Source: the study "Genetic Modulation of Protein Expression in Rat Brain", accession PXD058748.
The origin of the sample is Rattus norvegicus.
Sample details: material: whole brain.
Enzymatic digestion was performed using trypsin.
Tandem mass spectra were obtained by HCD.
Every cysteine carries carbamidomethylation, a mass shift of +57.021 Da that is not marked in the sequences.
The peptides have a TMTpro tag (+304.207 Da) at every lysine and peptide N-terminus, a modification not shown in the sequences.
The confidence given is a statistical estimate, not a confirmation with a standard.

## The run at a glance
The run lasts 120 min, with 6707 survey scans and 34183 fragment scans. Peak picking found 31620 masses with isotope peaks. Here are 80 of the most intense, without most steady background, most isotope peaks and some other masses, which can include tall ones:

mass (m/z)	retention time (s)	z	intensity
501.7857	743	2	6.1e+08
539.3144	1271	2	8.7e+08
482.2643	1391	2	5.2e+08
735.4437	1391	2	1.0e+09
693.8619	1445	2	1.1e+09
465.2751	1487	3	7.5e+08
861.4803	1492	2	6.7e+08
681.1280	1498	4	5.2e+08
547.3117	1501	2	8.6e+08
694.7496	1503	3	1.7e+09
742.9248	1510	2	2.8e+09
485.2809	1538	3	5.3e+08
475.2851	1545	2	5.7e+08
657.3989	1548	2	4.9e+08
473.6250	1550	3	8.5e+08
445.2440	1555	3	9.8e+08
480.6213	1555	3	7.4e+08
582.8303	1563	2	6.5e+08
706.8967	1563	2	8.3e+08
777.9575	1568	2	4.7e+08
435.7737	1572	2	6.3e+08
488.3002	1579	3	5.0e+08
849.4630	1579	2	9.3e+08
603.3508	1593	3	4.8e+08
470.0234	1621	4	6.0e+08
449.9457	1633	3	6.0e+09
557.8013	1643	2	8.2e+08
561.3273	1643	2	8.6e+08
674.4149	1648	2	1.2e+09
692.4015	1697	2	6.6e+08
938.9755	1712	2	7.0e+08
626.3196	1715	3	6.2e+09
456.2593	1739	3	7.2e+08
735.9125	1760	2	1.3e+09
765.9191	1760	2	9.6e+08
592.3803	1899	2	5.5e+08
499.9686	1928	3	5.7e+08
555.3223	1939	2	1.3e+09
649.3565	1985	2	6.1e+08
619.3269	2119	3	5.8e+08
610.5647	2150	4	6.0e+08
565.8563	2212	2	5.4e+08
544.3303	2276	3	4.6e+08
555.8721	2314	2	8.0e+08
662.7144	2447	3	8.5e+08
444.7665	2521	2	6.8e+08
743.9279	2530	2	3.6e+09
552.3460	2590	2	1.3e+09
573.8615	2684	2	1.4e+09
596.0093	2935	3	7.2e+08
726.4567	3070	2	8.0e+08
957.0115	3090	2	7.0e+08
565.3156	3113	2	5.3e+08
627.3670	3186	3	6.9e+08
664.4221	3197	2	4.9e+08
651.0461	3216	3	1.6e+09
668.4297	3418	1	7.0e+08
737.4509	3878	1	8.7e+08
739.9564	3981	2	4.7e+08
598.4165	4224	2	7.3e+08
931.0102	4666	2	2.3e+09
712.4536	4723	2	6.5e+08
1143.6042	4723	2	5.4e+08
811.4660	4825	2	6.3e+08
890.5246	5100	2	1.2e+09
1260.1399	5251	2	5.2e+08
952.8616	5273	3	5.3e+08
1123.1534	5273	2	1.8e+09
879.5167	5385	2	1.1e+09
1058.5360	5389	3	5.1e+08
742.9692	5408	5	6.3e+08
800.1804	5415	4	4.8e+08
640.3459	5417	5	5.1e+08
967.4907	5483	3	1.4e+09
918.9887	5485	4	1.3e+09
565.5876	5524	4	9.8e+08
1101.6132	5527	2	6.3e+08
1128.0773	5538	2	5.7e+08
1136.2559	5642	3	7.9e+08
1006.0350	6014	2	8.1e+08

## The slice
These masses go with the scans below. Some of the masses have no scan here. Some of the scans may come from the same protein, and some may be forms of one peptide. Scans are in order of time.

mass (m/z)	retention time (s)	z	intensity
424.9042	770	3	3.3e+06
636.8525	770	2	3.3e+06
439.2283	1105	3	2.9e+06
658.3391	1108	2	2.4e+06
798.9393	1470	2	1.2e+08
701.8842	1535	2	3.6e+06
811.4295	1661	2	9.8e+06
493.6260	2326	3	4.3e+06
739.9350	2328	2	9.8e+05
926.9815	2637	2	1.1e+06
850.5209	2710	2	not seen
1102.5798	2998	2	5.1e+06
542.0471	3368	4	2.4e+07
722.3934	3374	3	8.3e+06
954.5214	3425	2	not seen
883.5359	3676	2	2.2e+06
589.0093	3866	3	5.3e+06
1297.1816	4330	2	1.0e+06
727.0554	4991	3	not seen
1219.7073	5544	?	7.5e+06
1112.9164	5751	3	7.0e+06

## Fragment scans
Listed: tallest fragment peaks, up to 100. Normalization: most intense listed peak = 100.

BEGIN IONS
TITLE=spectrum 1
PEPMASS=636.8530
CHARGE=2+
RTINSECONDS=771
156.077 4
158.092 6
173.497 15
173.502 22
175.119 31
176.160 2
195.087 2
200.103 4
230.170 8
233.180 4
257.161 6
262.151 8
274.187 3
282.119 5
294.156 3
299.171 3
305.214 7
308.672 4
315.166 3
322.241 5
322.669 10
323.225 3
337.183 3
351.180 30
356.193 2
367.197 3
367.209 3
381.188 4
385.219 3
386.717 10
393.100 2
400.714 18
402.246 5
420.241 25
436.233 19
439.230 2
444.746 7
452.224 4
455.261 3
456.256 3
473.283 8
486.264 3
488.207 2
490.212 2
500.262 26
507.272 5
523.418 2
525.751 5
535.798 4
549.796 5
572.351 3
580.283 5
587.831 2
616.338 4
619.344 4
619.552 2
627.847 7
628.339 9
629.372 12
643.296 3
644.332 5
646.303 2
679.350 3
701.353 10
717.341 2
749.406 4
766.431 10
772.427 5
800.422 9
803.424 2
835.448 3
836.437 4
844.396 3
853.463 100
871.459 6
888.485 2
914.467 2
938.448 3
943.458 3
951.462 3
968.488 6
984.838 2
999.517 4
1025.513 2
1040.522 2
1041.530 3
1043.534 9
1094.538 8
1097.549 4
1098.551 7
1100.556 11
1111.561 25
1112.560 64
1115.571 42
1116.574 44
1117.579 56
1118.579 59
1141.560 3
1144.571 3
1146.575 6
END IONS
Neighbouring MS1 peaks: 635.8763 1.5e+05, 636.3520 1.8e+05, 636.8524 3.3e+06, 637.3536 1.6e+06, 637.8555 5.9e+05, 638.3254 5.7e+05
Match: DSHGVAQVR (0.99)
Protein: Small ribosomal subunit protein uS15 (Rps13, P62278)
Identified fragments: 853.463 -> y8, 175.119 -> y1, 351.180 -> b4^2, 500.262 -> b7^2, 420.241 -> b1, 436.233 -> b6^2, 400.714 -> b5^2, 629.372 -> y6, 701.353 -> b4, 766.431 -> y7, 800.422 -> b5, 628.339 -> prec-NH3^2, 473.283 -> y4, 305.214 -> whole tag, 627.847 -> prec-H2O^2, 158.092 -> y1-NH3, 257.161 -> y2-NH3, 871.459 -> b6, 507.272 -> b2, 282.119 -> internal SHG, 549.796 -> b8^2, 402.246 -> y3, 772.427 -> a5, 644.332 -> b3, 381.188 -> internal SHGV, 749.406 -> y7-NH3, 616.338 -> a3, 999.517 -> b7, 836.437 -> y8-NH3, 299.171 -> internal VAQ, 572.351 -> y5, 835.448 -> y8-H2O, 456.256 -> y4-NH3, 274.187 -> y2, 385.219 -> y3-NH3, 294.156 -> internal HGV, 356.193 -> internal GVAQ

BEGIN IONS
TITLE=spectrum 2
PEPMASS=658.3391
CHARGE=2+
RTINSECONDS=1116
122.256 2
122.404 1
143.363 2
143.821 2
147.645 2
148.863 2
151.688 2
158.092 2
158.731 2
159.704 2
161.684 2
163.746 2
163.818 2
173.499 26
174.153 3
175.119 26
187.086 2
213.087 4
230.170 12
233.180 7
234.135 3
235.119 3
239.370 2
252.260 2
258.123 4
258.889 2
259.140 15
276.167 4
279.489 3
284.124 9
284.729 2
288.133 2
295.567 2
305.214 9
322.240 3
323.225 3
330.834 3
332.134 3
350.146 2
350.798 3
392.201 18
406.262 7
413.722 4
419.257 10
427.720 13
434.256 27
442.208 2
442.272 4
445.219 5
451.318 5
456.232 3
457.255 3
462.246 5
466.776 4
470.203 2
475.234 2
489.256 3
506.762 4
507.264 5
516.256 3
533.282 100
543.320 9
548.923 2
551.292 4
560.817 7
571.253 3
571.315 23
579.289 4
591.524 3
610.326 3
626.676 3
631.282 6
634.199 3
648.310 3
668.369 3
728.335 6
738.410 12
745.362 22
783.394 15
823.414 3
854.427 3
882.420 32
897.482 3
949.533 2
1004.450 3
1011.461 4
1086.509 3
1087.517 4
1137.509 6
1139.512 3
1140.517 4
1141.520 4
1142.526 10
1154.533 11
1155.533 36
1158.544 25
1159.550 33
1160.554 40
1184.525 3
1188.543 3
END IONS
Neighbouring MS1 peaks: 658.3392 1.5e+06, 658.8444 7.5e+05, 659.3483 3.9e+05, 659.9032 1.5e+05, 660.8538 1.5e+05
Match: EHPDAWTR (0.99)
Protein: Exportin-1 (Xpo1, Q80U96)
Identified fragments: 533.282 -> y4, 882.420 -> y7, 434.256 -> b1, 175.119 -> y1, 571.315 -> b2, 745.362 -> y6, 392.201 -> b4^2, 783.394 -> b4, 259.140 -> y2-NH3, 427.720 -> b5^2, 305.214 -> whole tag, 543.320 -> a2, 284.124 -> internal PDA, 406.262 -> a1, 728.335 -> y6-NH3, 631.282 -> y5-NH3, 445.219 -> y3-NH3, 462.246 -> y3, 213.087 -> internal PD, 276.167 -> y2, 258.123 -> internal AW, 516.256 -> y4-NH3, 235.119 -> internal HP, 648.310 -> y5, 854.427 -> b5, 571.253 -> internal PDAWT, 668.369 -> b3, 158.092 -> y1-NH3, 470.203 -> internal PDAW, 350.146 -> internal HPD, 288.133 -> internal WT

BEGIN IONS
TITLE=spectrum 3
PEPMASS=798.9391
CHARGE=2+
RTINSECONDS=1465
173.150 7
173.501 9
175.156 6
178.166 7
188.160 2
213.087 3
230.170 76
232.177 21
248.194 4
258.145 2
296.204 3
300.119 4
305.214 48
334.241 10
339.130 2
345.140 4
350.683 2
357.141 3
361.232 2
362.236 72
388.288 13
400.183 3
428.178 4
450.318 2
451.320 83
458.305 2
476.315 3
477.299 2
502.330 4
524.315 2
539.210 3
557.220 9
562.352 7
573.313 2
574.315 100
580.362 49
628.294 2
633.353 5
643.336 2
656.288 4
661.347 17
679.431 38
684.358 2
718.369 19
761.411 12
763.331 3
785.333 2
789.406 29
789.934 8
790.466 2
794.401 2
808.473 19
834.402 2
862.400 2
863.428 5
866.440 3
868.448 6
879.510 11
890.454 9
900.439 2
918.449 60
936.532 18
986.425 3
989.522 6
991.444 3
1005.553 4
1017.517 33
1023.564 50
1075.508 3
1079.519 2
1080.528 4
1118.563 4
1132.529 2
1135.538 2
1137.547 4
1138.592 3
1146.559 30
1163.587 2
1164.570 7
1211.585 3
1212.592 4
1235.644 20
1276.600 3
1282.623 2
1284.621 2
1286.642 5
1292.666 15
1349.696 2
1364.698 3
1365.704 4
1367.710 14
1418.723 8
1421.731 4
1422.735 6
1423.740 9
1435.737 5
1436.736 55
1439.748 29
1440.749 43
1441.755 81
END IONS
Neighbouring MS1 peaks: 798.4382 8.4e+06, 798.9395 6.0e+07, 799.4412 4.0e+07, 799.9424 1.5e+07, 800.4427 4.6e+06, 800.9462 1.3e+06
Match: GPDSGAEVEK (0.99)
Protein: Microtubule-associated protein 1A (Map1a, P34926)
Identified fragments: 574.315 -> b3, 451.320 -> y1, 362.236 -> b1, 918.449 -> b7, 1023.564 -> y7, 580.362 -> y2, 305.214 -> whole tag, 679.431 -> y3, 1017.517 -> b8, 1146.559 -> b9, 789.406 -> b6, 1235.644 -> y9, 808.473 -> y4, 718.369 -> b5, 936.532 -> y6, 661.347 -> b4, 761.411 -> a6, 879.510 -> y5, 334.241 -> a1, 557.220 -> internal PDSGAE, 890.454 -> a7, 789.934 -> prec-H2O^2, 562.352 -> y2-H2O, 989.522 -> a8, 633.353 -> a4, 1005.553 -> y7-H2O, 345.140 -> internal SGAE, 428.178 -> internal PDSGA, 300.119 -> internal PDS, 1118.563 -> a9, 213.087 -> internal PD, 357.141 -> internal PDSG, 1138.592 -> y8, 643.336 -> b4-H2O, 900.439 -> b7-H2O, 790.466 -> y4-H2O

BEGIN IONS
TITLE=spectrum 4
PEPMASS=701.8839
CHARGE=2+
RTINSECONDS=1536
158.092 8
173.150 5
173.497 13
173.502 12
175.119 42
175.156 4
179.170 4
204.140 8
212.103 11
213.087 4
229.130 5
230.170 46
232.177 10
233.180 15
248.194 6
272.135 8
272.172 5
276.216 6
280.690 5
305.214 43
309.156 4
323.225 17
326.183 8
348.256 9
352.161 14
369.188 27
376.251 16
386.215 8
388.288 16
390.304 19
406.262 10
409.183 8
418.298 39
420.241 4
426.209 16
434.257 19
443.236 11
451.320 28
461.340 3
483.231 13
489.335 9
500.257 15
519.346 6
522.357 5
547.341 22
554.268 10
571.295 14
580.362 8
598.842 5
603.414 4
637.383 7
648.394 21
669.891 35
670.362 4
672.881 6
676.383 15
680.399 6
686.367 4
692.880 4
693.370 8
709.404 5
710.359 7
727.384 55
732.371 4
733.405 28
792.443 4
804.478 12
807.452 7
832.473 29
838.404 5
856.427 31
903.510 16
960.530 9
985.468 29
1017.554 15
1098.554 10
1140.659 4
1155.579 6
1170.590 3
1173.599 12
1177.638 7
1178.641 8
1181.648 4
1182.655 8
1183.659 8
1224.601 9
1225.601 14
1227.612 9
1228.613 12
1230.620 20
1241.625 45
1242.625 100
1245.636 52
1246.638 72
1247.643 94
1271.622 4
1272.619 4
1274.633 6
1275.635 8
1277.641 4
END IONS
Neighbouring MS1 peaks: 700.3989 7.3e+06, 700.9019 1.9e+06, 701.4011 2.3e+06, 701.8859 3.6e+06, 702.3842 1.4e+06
Match: LEEGVAGGPNR (0.99)
Protein: Ribosome quality control complex subunit TCF25 (Tcf25, A0A8I6ASZ5)
Identified fragments: 727.384 -> y8, 305.214 -> whole tag, 175.119 -> y1, 418.298 -> b1, 856.427 -> y9, 985.468 -> y10, 832.473 -> b5, 733.405 -> b4, 369.188 -> y3-NH3, 547.341 -> b2, 648.394 -> a3, 390.304 -> a1, 903.510 -> b6, 426.209 -> y4-NH3, 1017.554 -> b8, 500.257 -> y5, 676.383 -> b3, 571.295 -> y6, 483.231 -> y5-NH3, 804.478 -> a5, 212.103 -> internal GGP, 443.236 -> y4, 554.268 -> y6-NH3, 960.530 -> b7, 386.215 -> y3, 693.370 -> prec-NH3^2, 272.135 -> y2-NH3, 158.092 -> y1-NH3, 710.359 -> y8-NH3, 519.346 -> a2, 670.362 -> y7, 692.880 -> prec-H2O^2

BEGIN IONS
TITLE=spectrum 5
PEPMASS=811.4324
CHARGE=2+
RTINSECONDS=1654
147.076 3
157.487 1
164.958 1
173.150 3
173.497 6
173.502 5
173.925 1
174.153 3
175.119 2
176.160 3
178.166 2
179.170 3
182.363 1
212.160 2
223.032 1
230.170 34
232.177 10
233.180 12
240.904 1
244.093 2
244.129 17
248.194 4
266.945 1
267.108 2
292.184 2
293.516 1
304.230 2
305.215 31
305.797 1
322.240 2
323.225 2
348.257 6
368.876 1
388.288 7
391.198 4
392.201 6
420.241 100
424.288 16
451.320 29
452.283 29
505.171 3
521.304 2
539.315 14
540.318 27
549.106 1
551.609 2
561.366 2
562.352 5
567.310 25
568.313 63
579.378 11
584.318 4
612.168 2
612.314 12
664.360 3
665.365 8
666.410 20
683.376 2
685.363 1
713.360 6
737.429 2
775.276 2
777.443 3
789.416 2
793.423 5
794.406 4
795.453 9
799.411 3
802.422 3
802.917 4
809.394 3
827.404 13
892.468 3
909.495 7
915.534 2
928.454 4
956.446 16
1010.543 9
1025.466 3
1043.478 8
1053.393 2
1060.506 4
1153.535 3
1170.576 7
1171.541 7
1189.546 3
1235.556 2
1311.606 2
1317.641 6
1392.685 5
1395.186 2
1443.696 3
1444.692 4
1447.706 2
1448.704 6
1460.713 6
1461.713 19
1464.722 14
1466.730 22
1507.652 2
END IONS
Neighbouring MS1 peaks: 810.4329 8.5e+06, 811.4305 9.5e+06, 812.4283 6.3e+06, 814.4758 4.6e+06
Match: FCTNESQK (0.90)
Protein: Phospholysine phosphohistidine inorganic pyrophosphate phosphatase (Lhpp, Q5I0D5)
Identified fragments: 305.215 -> whole tag, 451.320 -> y1, 452.283 -> b1, 666.410 -> y3, 424.288 -> a1, 956.446 -> b5, 827.404 -> b4, 612.314 -> b2, 579.378 -> y2, 1010.543 -> y6, 795.453 -> y4, 1043.478 -> b6, 909.495 -> y5, 1171.541 -> b7, 1170.576 -> y7, 713.360 -> b3, 562.352 -> y2-NH3, 802.917 -> prec-NH3^2, 584.318 -> a2, 928.454 -> a5, 777.443 -> y4-H2O, 1025.466 -> b6-H2O, 1153.535 -> b7-H2O, 802.422 -> prec-H2O^2, 799.411 -> a4, 505.171 -> internal CTNE, 892.468 -> y5-NH3, 809.394 -> b4-H2O, 561.366 -> y2-H2O, 685.363 -> a3

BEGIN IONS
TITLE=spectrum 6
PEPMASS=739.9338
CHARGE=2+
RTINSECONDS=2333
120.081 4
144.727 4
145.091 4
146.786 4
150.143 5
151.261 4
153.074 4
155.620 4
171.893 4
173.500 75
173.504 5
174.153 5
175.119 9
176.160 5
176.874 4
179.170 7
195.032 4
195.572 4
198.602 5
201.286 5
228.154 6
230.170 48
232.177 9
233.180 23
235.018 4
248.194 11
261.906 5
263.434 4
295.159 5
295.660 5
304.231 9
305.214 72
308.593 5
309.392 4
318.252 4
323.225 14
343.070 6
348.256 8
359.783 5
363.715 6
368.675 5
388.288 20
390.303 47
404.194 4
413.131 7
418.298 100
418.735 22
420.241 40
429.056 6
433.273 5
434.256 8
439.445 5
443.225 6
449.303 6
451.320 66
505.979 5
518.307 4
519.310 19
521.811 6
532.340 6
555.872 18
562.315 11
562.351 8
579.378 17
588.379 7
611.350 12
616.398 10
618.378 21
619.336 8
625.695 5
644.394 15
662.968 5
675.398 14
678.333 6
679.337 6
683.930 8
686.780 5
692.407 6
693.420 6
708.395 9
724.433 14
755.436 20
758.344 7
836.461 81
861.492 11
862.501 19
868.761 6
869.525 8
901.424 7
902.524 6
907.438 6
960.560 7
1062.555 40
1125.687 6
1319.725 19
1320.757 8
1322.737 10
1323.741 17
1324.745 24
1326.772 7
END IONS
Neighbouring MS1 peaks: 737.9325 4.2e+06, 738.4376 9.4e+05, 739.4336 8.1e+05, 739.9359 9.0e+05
Match: DVVHLCK (0.99)
Protein: Threonine synthase-like 2 (Thnsl2, Q5M7T9)
Identified fragments: 305.214 -> whole tag, 451.320 -> y1, 420.241 -> b1, 618.378 -> b3, 755.436 -> b4, 519.310 -> b2, 724.433 -> y3, 611.350 -> y2, 861.492 -> y4, 960.560 -> y5, 521.811 -> y6-NH3^2

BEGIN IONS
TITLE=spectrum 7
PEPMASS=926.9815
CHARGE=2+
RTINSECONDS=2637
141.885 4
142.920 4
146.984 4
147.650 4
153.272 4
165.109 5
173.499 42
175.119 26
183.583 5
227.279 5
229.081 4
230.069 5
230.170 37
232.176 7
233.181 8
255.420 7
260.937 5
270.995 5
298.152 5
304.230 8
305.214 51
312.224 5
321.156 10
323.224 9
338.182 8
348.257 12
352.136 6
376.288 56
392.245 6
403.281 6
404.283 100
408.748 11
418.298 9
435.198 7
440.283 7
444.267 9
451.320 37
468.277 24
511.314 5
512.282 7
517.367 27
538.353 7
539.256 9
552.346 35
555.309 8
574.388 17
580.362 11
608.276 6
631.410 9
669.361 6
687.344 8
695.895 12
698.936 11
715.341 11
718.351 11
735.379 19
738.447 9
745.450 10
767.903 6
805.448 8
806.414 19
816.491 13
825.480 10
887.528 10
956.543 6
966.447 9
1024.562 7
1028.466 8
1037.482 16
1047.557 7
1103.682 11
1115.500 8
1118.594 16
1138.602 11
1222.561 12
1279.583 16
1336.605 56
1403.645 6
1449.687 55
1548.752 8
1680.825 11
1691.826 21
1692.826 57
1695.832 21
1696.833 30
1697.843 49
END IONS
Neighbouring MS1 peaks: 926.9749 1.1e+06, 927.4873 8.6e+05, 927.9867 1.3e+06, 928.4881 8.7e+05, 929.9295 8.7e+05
Match: VLGGGGAACAPVSNYR (0.99)
Protein: Phosphorylated adapter RNA export protein (Phax, Q63068)
Identified fragments: 404.283 -> b1, 376.288 -> a1, 1336.605 -> y14, 1449.687 -> y15, 305.214 -> whole tag, 517.367 -> b2, 175.119 -> y1, 735.379 -> y6, 806.414 -> y7, 574.388 -> b3, 1279.583 -> y13, 1037.482 -> y9, 1118.594 -> b10, 816.491 -> b7, 1222.561 -> y12, 718.351 -> y6-NH3, 887.528 -> b8, 321.156 -> y2-NH3, 745.450 -> b6, 539.256 -> y4, 966.447 -> y8, 631.410 -> b4, 338.182 -> y2, 1047.557 -> b9, 435.198 -> y3-NH3

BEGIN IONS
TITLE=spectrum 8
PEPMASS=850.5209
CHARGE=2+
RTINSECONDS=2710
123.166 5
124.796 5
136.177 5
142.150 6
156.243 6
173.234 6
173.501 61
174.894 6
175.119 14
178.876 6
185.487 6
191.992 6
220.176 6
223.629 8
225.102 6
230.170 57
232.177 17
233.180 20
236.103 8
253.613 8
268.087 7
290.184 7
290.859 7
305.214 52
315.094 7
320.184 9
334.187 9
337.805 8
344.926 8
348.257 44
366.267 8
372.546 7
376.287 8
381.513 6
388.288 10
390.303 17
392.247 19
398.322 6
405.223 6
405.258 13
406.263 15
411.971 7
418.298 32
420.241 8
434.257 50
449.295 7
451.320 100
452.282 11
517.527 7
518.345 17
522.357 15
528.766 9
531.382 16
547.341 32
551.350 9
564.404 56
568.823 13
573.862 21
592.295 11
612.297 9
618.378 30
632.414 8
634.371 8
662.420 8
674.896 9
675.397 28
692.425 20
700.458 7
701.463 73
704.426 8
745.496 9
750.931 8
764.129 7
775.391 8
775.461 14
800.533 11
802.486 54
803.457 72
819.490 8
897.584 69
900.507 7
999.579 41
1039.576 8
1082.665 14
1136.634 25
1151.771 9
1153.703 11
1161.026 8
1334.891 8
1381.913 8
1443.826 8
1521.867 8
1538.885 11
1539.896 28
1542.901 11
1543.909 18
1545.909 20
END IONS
Match: ELAGQPVHLK (0.99)
Protein: Calpain-1 catalytic subunit (Capn1, P97571)
Identified fragments: 451.320 -> y1, 701.463 -> y3, 803.457 -> b5, 897.584 -> y5, 564.404 -> y2, 305.214 -> whole tag, 434.257 -> b1, 999.579 -> b7, 547.341 -> b2, 618.378 -> b3, 675.397 -> b4, 1136.634 -> b8, 406.263 -> a1, 775.461 -> a5, 1082.665 -> y7, 568.823 -> b8^2, 800.533 -> y4, 1153.703 -> y8, 334.187 -> internal PVH, 900.507 -> b6, 449.295 -> y5^2

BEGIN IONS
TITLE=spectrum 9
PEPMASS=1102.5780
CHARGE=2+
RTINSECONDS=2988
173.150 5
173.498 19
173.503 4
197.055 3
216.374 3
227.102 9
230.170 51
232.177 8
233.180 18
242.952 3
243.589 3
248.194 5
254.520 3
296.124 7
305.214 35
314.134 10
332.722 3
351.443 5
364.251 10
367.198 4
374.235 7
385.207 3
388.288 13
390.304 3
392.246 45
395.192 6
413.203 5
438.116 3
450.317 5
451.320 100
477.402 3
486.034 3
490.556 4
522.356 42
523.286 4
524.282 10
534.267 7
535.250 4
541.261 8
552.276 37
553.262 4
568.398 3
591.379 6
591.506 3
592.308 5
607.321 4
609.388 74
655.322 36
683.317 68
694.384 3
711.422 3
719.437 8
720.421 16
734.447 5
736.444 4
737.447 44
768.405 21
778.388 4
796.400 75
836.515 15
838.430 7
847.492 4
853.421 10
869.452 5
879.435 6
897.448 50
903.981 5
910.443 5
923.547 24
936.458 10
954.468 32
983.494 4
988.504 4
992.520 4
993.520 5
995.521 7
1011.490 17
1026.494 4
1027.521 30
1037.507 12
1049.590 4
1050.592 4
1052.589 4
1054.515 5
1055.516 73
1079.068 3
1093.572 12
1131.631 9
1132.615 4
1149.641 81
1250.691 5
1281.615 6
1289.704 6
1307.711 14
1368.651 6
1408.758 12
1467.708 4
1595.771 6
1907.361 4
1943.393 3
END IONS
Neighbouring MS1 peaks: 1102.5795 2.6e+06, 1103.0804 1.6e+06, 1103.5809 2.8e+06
Match: SCMLTGTPESVQSAK (0.99)
Protein: Far upstream element-binding protein 1 (Fubp1, Q32PX7)
Identified fragments: 451.320 -> y1, 1149.641 -> y8, 796.400 -> b4, 609.388 -> y3, 1055.516 -> b7, 683.317 -> b3, 897.448 -> b5, 392.246 -> b1, 737.447 -> y4, 522.356 -> y2, 552.276 -> b2, 655.322 -> a3, 305.214 -> whole tag, 954.468 -> b6, 1027.521 -> a7, 923.547 -> y6, 768.405 -> a4, 720.421 -> y4-NH3, 836.515 -> y5, 1307.711 -> y10, 1037.507 -> b7-H2O, 1093.572 -> prec-H2O^2, 1408.758 -> y11, 524.282 -> a2, 364.251 -> a1, 936.458 -> b6-H2O, 314.134 -> internal PES, 1131.631 -> y8-H2O, 227.102 -> internal PE, 541.261 -> internal PESVQ, 719.437 -> y4-H2O, 534.267 -> b2-H2O, 296.124 -> internal PES-H2O, 1281.615 -> b9, 1595.771 -> b12, 591.379 -> y3-H2O, 1289.704 -> y10-H2O, 1368.651 -> b10, 879.435 -> b5-H2O, 1250.691 -> y9, 869.452 -> a5, 413.203 -> internal PESV, 778.388 -> b4-H2O, 1132.615 -> y8-NH3, 1052.589 -> y7, 1467.708 -> b11

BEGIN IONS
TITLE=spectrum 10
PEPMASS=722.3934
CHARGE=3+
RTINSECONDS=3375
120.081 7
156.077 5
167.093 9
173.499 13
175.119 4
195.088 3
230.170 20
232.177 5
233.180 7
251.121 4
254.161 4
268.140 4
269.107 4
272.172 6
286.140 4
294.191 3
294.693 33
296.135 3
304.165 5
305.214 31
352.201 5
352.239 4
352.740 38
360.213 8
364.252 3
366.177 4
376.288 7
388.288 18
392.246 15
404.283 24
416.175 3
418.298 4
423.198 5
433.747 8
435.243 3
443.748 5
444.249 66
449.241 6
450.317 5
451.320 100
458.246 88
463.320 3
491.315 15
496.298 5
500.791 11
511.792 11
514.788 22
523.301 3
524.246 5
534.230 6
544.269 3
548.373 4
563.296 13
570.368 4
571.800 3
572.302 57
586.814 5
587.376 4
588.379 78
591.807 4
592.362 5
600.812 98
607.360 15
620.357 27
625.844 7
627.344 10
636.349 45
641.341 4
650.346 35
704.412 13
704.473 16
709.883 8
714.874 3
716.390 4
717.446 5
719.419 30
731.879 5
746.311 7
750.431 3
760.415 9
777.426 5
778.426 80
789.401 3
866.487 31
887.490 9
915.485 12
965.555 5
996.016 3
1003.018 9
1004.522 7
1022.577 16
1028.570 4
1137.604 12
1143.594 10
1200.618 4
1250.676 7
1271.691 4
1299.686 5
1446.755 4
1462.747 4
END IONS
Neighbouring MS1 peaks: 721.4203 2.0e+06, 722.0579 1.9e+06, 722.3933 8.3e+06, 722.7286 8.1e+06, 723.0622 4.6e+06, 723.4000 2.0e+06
Match: SVETGHLDGVFMHK (0.99)
Protein: Misshapen-like kinase 1 (Mink1, F1LP90)
Identified fragments: 451.320 -> y1, 600.812 -> b9^2, 458.246 -> b6^2, 778.426 -> b5, 588.379 -> y2, 572.302 -> b8^2, 650.346 -> b10^2, 294.693 -> y2^2, 305.214 -> whole tag, 866.487 -> y4, 719.419 -> y3, 620.357 -> b3, 514.788 -> b7^2, 1022.577 -> y6, 392.246 -> b1, 491.315 -> b2, 563.296 -> b8-H2O^2, 1137.604 -> y7, 915.485 -> b6, 511.792 -> y6^2, 1143.594 -> b8, 760.415 -> b5-H2O, 167.093 -> internal GH-CO, 887.490 -> a6, 433.747 -> y4^2, 360.213 -> y3^2, 120.081 -> imm F, 625.844 -> y8^2, 449.241 -> b6-H2O^2, 304.165 -> internal GVF, 1299.686 -> b10, 423.198 -> internal GHLD, 592.362 -> a3, 965.555 -> y5, 1446.755 -> b11, 1200.618 -> b9, 570.368 -> y2-H2O, 269.107 -> internal MH, 1271.691 -> a10, 1028.570 -> b7, 286.140 -> internal LDG, 716.390 -> prec-H2O^3, 641.341 -> b10-H2O^2, 366.177 -> internal HLD, 591.807 -> b9-H2O^2, 789.401 -> b12^2, 416.175 -> internal FMH, 463.320 -> a2, 714.874 -> b11-H2O^2, 364.252 -> a1, 750.431 -> a5, 296.135 -> internal TGH, 195.088 -> internal GH

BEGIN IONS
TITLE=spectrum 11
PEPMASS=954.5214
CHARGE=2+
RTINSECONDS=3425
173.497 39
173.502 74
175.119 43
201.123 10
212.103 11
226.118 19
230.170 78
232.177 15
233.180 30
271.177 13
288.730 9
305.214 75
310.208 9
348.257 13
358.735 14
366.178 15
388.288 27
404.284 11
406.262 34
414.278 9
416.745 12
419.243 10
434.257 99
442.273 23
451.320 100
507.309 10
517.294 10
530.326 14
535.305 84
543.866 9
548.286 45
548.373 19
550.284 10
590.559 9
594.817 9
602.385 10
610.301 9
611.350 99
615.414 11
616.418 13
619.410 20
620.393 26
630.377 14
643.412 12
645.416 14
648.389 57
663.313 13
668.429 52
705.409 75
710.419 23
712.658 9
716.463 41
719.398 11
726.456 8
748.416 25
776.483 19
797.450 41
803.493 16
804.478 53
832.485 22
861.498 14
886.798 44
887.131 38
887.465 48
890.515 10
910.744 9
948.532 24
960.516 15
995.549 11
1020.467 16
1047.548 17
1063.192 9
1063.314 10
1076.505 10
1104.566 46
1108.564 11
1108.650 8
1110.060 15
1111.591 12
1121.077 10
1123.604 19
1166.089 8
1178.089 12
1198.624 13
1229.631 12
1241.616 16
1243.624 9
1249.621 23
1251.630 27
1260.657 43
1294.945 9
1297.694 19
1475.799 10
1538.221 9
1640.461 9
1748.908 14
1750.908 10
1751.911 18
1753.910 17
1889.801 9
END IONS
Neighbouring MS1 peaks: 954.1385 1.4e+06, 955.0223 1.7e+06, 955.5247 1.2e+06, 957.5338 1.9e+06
Match: ETIGVGSYSVCK (0.99)
Protein: Ribosomal protein S6 kinase alpha-1 (Rps6ka1, Q63531)
Identified fragments: 451.320 -> y1, 434.257 -> b1, 611.350 -> y2, 535.305 -> b2, 305.214 -> whole tag, 705.409 -> b4, 648.389 -> b3, 804.478 -> b5, 1104.566 -> y7, 1260.657 -> y9, 797.450 -> y4, 406.262 -> a1, 620.393 -> a3, 948.532 -> b7, 710.419 -> y3, 1297.694 -> b10, 776.483 -> a5, 1047.548 -> y6, 960.516 -> y5, 861.498 -> b6, 630.377 -> b3-H2O, 1198.624 -> b9, 1111.591 -> b8, 517.294 -> b2-H2O, 507.309 -> a2, 1243.624 -> y9-NH3

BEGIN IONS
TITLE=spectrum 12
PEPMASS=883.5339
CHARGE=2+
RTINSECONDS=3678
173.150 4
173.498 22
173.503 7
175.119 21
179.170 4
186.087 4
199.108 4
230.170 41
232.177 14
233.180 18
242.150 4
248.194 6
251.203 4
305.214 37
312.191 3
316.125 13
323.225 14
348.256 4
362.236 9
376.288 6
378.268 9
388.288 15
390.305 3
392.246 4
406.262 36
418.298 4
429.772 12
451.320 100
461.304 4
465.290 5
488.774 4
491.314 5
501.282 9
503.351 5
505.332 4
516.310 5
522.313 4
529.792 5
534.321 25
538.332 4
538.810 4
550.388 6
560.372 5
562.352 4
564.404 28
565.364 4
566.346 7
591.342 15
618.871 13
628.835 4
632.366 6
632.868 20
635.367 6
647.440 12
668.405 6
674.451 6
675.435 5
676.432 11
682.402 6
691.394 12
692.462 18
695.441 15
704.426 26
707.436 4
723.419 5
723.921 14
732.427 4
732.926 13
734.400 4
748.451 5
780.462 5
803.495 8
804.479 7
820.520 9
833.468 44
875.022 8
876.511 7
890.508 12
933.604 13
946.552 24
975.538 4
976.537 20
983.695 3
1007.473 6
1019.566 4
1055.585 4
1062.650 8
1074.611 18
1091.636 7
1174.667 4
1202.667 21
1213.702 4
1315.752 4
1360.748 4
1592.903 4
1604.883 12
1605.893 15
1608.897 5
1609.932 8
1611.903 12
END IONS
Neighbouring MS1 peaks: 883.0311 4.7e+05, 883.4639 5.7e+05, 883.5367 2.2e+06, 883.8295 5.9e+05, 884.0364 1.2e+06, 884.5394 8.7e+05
Match: TQGLELQQIK (0.99)
Protein: PX domain-containing protein kinase-like protein (Pxk, Q4FZZ1)
Identified fragments: 451.320 -> y1, 833.468 -> b5, 305.214 -> whole tag, 406.262 -> b1, 564.404 -> y2, 704.426 -> b4, 534.321 -> b2, 946.552 -> b6, 1202.667 -> b8, 1074.611 -> b7, 692.462 -> y3, 591.342 -> b3, 933.604 -> y5, 676.432 -> a4, 820.520 -> y4, 378.268 -> a1, 1062.650 -> y6, 875.022 -> prec-NH3^2, 803.495 -> y4-NH3, 674.451 -> y3-H2O, 516.310 -> b2-H2O, 675.435 -> y3-NH3, 1315.752 -> b9, 1174.667 -> a8

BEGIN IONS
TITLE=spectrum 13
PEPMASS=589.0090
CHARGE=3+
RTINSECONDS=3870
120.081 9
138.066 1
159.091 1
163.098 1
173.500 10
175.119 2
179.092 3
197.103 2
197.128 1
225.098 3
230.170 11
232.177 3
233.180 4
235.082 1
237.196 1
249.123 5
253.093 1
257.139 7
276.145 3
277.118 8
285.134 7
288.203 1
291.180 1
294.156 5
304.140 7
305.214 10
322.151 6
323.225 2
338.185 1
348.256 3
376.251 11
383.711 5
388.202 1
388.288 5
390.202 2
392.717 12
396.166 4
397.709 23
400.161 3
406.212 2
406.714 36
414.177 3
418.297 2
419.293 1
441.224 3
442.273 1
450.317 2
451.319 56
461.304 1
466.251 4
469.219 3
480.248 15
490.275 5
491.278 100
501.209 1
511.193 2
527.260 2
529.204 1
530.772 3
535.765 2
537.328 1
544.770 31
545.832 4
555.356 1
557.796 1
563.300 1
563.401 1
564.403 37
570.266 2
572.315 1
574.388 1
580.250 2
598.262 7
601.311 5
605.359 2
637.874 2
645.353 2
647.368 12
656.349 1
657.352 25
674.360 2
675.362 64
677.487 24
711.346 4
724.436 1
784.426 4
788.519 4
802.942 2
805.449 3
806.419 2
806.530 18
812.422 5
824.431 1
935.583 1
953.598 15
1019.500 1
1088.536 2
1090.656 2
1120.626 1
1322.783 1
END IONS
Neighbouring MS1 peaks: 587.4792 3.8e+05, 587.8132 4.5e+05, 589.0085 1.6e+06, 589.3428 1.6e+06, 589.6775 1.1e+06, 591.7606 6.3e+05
Match: ADPSHFELLK (0.99)
Protein: Ribosomal protein S6 kinase alpha-1 (Rps6ka1, Q63531)
Identified fragments: 491.278 -> b2, 675.362 -> b4, 451.319 -> y1, 564.403 -> y2, 406.714 -> b5^2, 544.770 -> b7^2, 657.352 -> b4-H2O, 677.487 -> y3, 397.709 -> b5-H2O^2, 806.530 -> y4, 480.248 -> b6^2, 953.598 -> y5, 647.368 -> a4, 376.251 -> b1, 305.214 -> whole tag, 120.081 -> imm F, 277.118 -> internal FE, 285.134 -> internal HF, 598.262 -> internal PSHFE, 304.140 -> internal PSH-H2O, 257.139 -> internal HF-CO, 322.151 -> internal PSH, 812.422 -> b5, 249.123 -> internal FE-CO, 601.311 -> b8^2, 396.166 -> internal HFE-H2O, 711.346 -> internal PSHFEL, 545.832 -> y6^2, 784.426 -> a5, 788.519 -> y4-H2O, 469.219 -> internal PSHF, 225.098 -> internal SH, 348.256 -> a1, 414.177 -> internal HFE, 197.103 -> internal SH-CO, 535.765 -> b7-H2O^2, 527.260 -> internal HFEL, 637.874 -> y8^2, 1088.536 -> b7, 390.202 -> internal FEL, 1090.656 -> y6, 935.583 -> y5-H2O, 501.209 -> internal SHFE

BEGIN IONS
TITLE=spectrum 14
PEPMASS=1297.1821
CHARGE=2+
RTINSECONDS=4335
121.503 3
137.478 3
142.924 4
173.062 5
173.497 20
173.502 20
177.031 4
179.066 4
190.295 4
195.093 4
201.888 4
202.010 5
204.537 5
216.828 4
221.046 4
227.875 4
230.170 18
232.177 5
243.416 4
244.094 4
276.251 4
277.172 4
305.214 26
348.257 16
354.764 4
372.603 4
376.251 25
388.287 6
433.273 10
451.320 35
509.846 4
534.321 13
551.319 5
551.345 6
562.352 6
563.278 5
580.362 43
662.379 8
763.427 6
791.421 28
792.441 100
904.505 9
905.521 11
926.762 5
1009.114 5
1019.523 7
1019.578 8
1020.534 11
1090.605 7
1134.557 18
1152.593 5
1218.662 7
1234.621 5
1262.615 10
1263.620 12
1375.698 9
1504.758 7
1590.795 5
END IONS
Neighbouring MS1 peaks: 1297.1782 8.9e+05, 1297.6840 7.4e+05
Match: AGTQELDDQIQANLPDEK (0.99)
Protein: Calpain-1 catalytic subunit (Capn1, P97571)
Identified fragments: 792.441 -> y4, 580.362 -> y2, 451.320 -> y1, 791.421 -> b5, 305.214 -> whole tag, 376.251 -> b1, 1134.557 -> b8, 348.257 -> a1, 534.321 -> b3, 1263.620 -> b9 13C, 905.521 -> y5, 1262.615 -> b9, 433.273 -> b2, 1375.698 -> b10, 904.505 -> b6, 662.379 -> b4, 1090.605 -> y7, 1218.662 -> y8, 1019.523 -> b7, 562.352 -> y2-H2O, 763.427 -> a5, 1234.621 -> a9, 244.094 -> internal DQ

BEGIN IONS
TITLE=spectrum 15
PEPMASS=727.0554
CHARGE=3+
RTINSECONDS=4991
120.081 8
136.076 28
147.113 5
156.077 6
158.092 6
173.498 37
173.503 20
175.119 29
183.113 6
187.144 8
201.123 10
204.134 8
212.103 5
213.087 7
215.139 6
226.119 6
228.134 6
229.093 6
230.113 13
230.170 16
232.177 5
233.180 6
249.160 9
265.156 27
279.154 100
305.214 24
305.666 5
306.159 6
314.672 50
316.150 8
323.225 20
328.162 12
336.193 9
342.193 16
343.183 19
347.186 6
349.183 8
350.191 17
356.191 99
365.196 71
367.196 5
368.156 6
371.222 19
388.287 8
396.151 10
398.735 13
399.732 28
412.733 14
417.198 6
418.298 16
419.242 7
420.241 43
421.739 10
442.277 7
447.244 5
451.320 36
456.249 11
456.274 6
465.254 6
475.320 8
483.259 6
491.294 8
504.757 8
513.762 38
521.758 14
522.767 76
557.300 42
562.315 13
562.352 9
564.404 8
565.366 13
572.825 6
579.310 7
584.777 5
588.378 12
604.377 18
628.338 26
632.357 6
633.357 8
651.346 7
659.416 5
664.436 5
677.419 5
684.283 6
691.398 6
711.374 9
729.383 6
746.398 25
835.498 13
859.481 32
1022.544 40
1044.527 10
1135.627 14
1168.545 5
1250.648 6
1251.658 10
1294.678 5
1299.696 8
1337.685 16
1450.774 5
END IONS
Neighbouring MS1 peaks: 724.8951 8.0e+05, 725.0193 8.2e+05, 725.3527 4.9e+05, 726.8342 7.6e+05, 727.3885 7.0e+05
Match: DHATLSDIYLNNVIMR (0.99)
Protein: SLIT-ROBO Rho GTPase-activating protein 1 (Srgap1, F1M287)
Identified fragments: 279.154 -> b2^2, 356.191 -> b4-H2O^2, 522.767 -> b7^2, 365.196 -> b4^2, 314.672 -> b3^2, 420.241 -> b1, 557.300 -> b2, 1022.544 -> y8, 513.762 -> b7-H2O^2, 859.481 -> y7, 175.119 -> y1, 136.076 -> imm Y, 628.338 -> b3, 746.398 -> y6, 305.214 -> whole tag, 1337.685 -> y11, 412.733 -> b5-H2O^2, 1135.627 -> y9, 328.162 -> internal NNV, 456.249 -> b6-H2O^2, 421.739 -> b5^2, 201.123 -> internal LS, 1044.527 -> b7, 1251.658 -> y10 13C, 711.374 -> b4-H2O, 316.150 -> internal LSD, 187.144 -> internal TL-CO, 419.242 -> y3, 579.310 -> b8^2, 729.383 -> b4, 183.113 -> internal LS-H2O, 632.357 -> y5, 1250.648 -> y10, 306.159 -> y2, 465.254 -> b6^2, 215.139 -> internal TL, 417.198 -> internal TLSD, 228.134 -> internal LN, 158.092 -> y1-NH3, 229.093 -> internal NN, 305.666 -> b3-H2O^2, 1450.774 -> y12

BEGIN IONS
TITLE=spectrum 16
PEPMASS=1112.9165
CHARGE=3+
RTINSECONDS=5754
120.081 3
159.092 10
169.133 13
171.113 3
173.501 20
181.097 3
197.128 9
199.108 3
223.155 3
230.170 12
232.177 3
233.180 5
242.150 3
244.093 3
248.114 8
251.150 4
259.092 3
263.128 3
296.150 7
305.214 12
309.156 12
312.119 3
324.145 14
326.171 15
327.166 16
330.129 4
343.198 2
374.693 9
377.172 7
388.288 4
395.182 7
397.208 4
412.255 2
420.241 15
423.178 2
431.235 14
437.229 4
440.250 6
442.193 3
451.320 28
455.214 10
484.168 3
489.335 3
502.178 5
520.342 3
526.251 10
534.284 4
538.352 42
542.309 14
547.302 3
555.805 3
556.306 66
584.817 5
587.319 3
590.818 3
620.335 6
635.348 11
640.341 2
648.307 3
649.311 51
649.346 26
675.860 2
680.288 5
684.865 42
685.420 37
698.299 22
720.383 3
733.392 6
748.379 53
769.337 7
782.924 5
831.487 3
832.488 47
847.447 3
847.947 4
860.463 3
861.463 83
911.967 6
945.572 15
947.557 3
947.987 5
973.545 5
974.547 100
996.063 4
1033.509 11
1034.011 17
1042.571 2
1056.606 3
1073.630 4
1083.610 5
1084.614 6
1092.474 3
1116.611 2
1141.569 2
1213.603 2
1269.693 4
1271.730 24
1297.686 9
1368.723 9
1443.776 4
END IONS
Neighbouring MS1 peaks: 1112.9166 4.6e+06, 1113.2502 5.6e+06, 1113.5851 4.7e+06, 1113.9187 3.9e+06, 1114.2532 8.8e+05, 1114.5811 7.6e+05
Match: DNDVLLHWAPVEEAGDPTQIFFSK (0.99)
Protein: TBC1 domain family member 17 (Tbc1d17, A6JAS9)
Identified fragments: 974.547 -> b6, 861.463 -> b5, 556.306 -> b7^2, 748.379 -> b4, 649.311 -> b3, 832.488 -> y4, 538.352 -> y2, 684.865 -> b9^2, 685.420 -> y3, 451.320 -> y1, 649.346 -> b8^2, 1271.730 -> y8, 1034.011 -> b16^2 13C, 327.166 -> internal PTQ, 326.171 -> internal PVE, 420.241 -> b1, 945.572 -> y5, 324.145 -> internal HW, 169.133 -> internal PV-CO, 309.156 -> internal PTQ-H2O, 305.214 -> whole tag, 1033.509 -> b16^2, 455.214 -> internal PVEE, 526.251 -> internal PVEEA, 159.092 -> imm W, 1297.686 -> b8, 1368.723 -> b9, 197.128 -> internal PV, 395.182 -> internal HWA, 296.150 -> internal HW-CO, 911.967 -> b13^2, 440.250 -> internal PTQI, 733.392 -> b10^2, 782.924 -> b11^2, 1073.630 -> y6, 1269.693 -> a8, 397.208 -> internal APVE, 1443.776 -> y10, 847.947 -> b12^2 13C, 251.150 -> internal LH, 534.284 -> b2, 330.129 -> internal EEA, 437.229 -> internal LHW, 120.081 -> imm F, 259.092 -> internal EE, 171.113 -> internal PT-CO, 242.150 -> internal QI, 847.447 -> b12^2, 720.383 -> a4, 1056.606 -> y6-NH3, 587.319 -> internal PTQIF, 312.119 -> internal EEA-H2O, 223.155 -> internal LH-CO, 181.097 -> internal PT-H2O, 520.342 -> y2-H2O, 547.302 -> b7-H2O^2, 442.193 -> internal DPTQ, 244.093 -> internal AGD, 199.108 -> internal PT, 675.860 -> b9-H2O^2, 343.198 -> internal TQI, 640.341 -> b8-H2O^2

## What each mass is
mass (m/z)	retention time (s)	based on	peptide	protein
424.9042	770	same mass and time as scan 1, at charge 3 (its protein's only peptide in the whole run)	DSHGVAQVR	Rps13 (rests on one peptide)
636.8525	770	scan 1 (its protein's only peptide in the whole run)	DSHGVAQVR	Rps13 (rests on one peptide)
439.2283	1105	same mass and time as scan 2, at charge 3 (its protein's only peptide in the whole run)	EHPDAWTR	Xpo1 (rests on one peptide)
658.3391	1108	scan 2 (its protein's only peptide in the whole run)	EHPDAWTR	Xpo1 (rests on one peptide)
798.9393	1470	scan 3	GPDSGAEVEK	Map1a
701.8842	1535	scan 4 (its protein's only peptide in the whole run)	LEEGVAGGPNR	Tcf25 (rests on one peptide)
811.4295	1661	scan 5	FCTNESQK	Lhpp
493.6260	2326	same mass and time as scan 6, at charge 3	DVVHLCK	Thnsl2
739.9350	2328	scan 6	DVVHLCK	Thnsl2
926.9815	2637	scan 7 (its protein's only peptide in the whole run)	VLGGGGAACAPVSNYR	Phax (rests on one peptide)
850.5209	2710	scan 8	ELAGQPVHLK	Capn1
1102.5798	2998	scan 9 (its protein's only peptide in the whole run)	SCMLTGTPESVQSAK	Fubp1 (rests on one peptide)
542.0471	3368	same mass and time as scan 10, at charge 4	SVETGHLDGVFMHK	Mink1
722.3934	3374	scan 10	SVETGHLDGVFMHK	Mink1
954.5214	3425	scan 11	ETIGVGSYSVCK	Rps6ka1
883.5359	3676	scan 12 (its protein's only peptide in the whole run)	TQGLELQQIK	Pxk (rests on one peptide)
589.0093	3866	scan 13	ADPSHFELLK	Rps6ka1
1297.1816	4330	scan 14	AGTQELDDQIQANLPDEK	Capn1
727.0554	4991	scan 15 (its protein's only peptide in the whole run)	DHATLSDIYLNNVIMR	Srgap1 (rests on one peptide)
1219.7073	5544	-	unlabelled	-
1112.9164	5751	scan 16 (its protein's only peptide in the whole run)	DNDVLLHWAPVEEAGDPTQIFFSK	Tbc1d17 (rests on one peptide)

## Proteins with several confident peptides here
- Scans 8 and 14: 2 peptides of Calpain-1 catalytic subunit (Capn1, P97571). These scans cover residues 451-460 and 518-535 of its 713 residues.
- Scans 11 and 13: 2 peptides of Ribosomal protein S6 kinase alpha-1 (Rps6ka1, Q63531). These scans cover residues 57-66 and 422-433 of its 735 residues.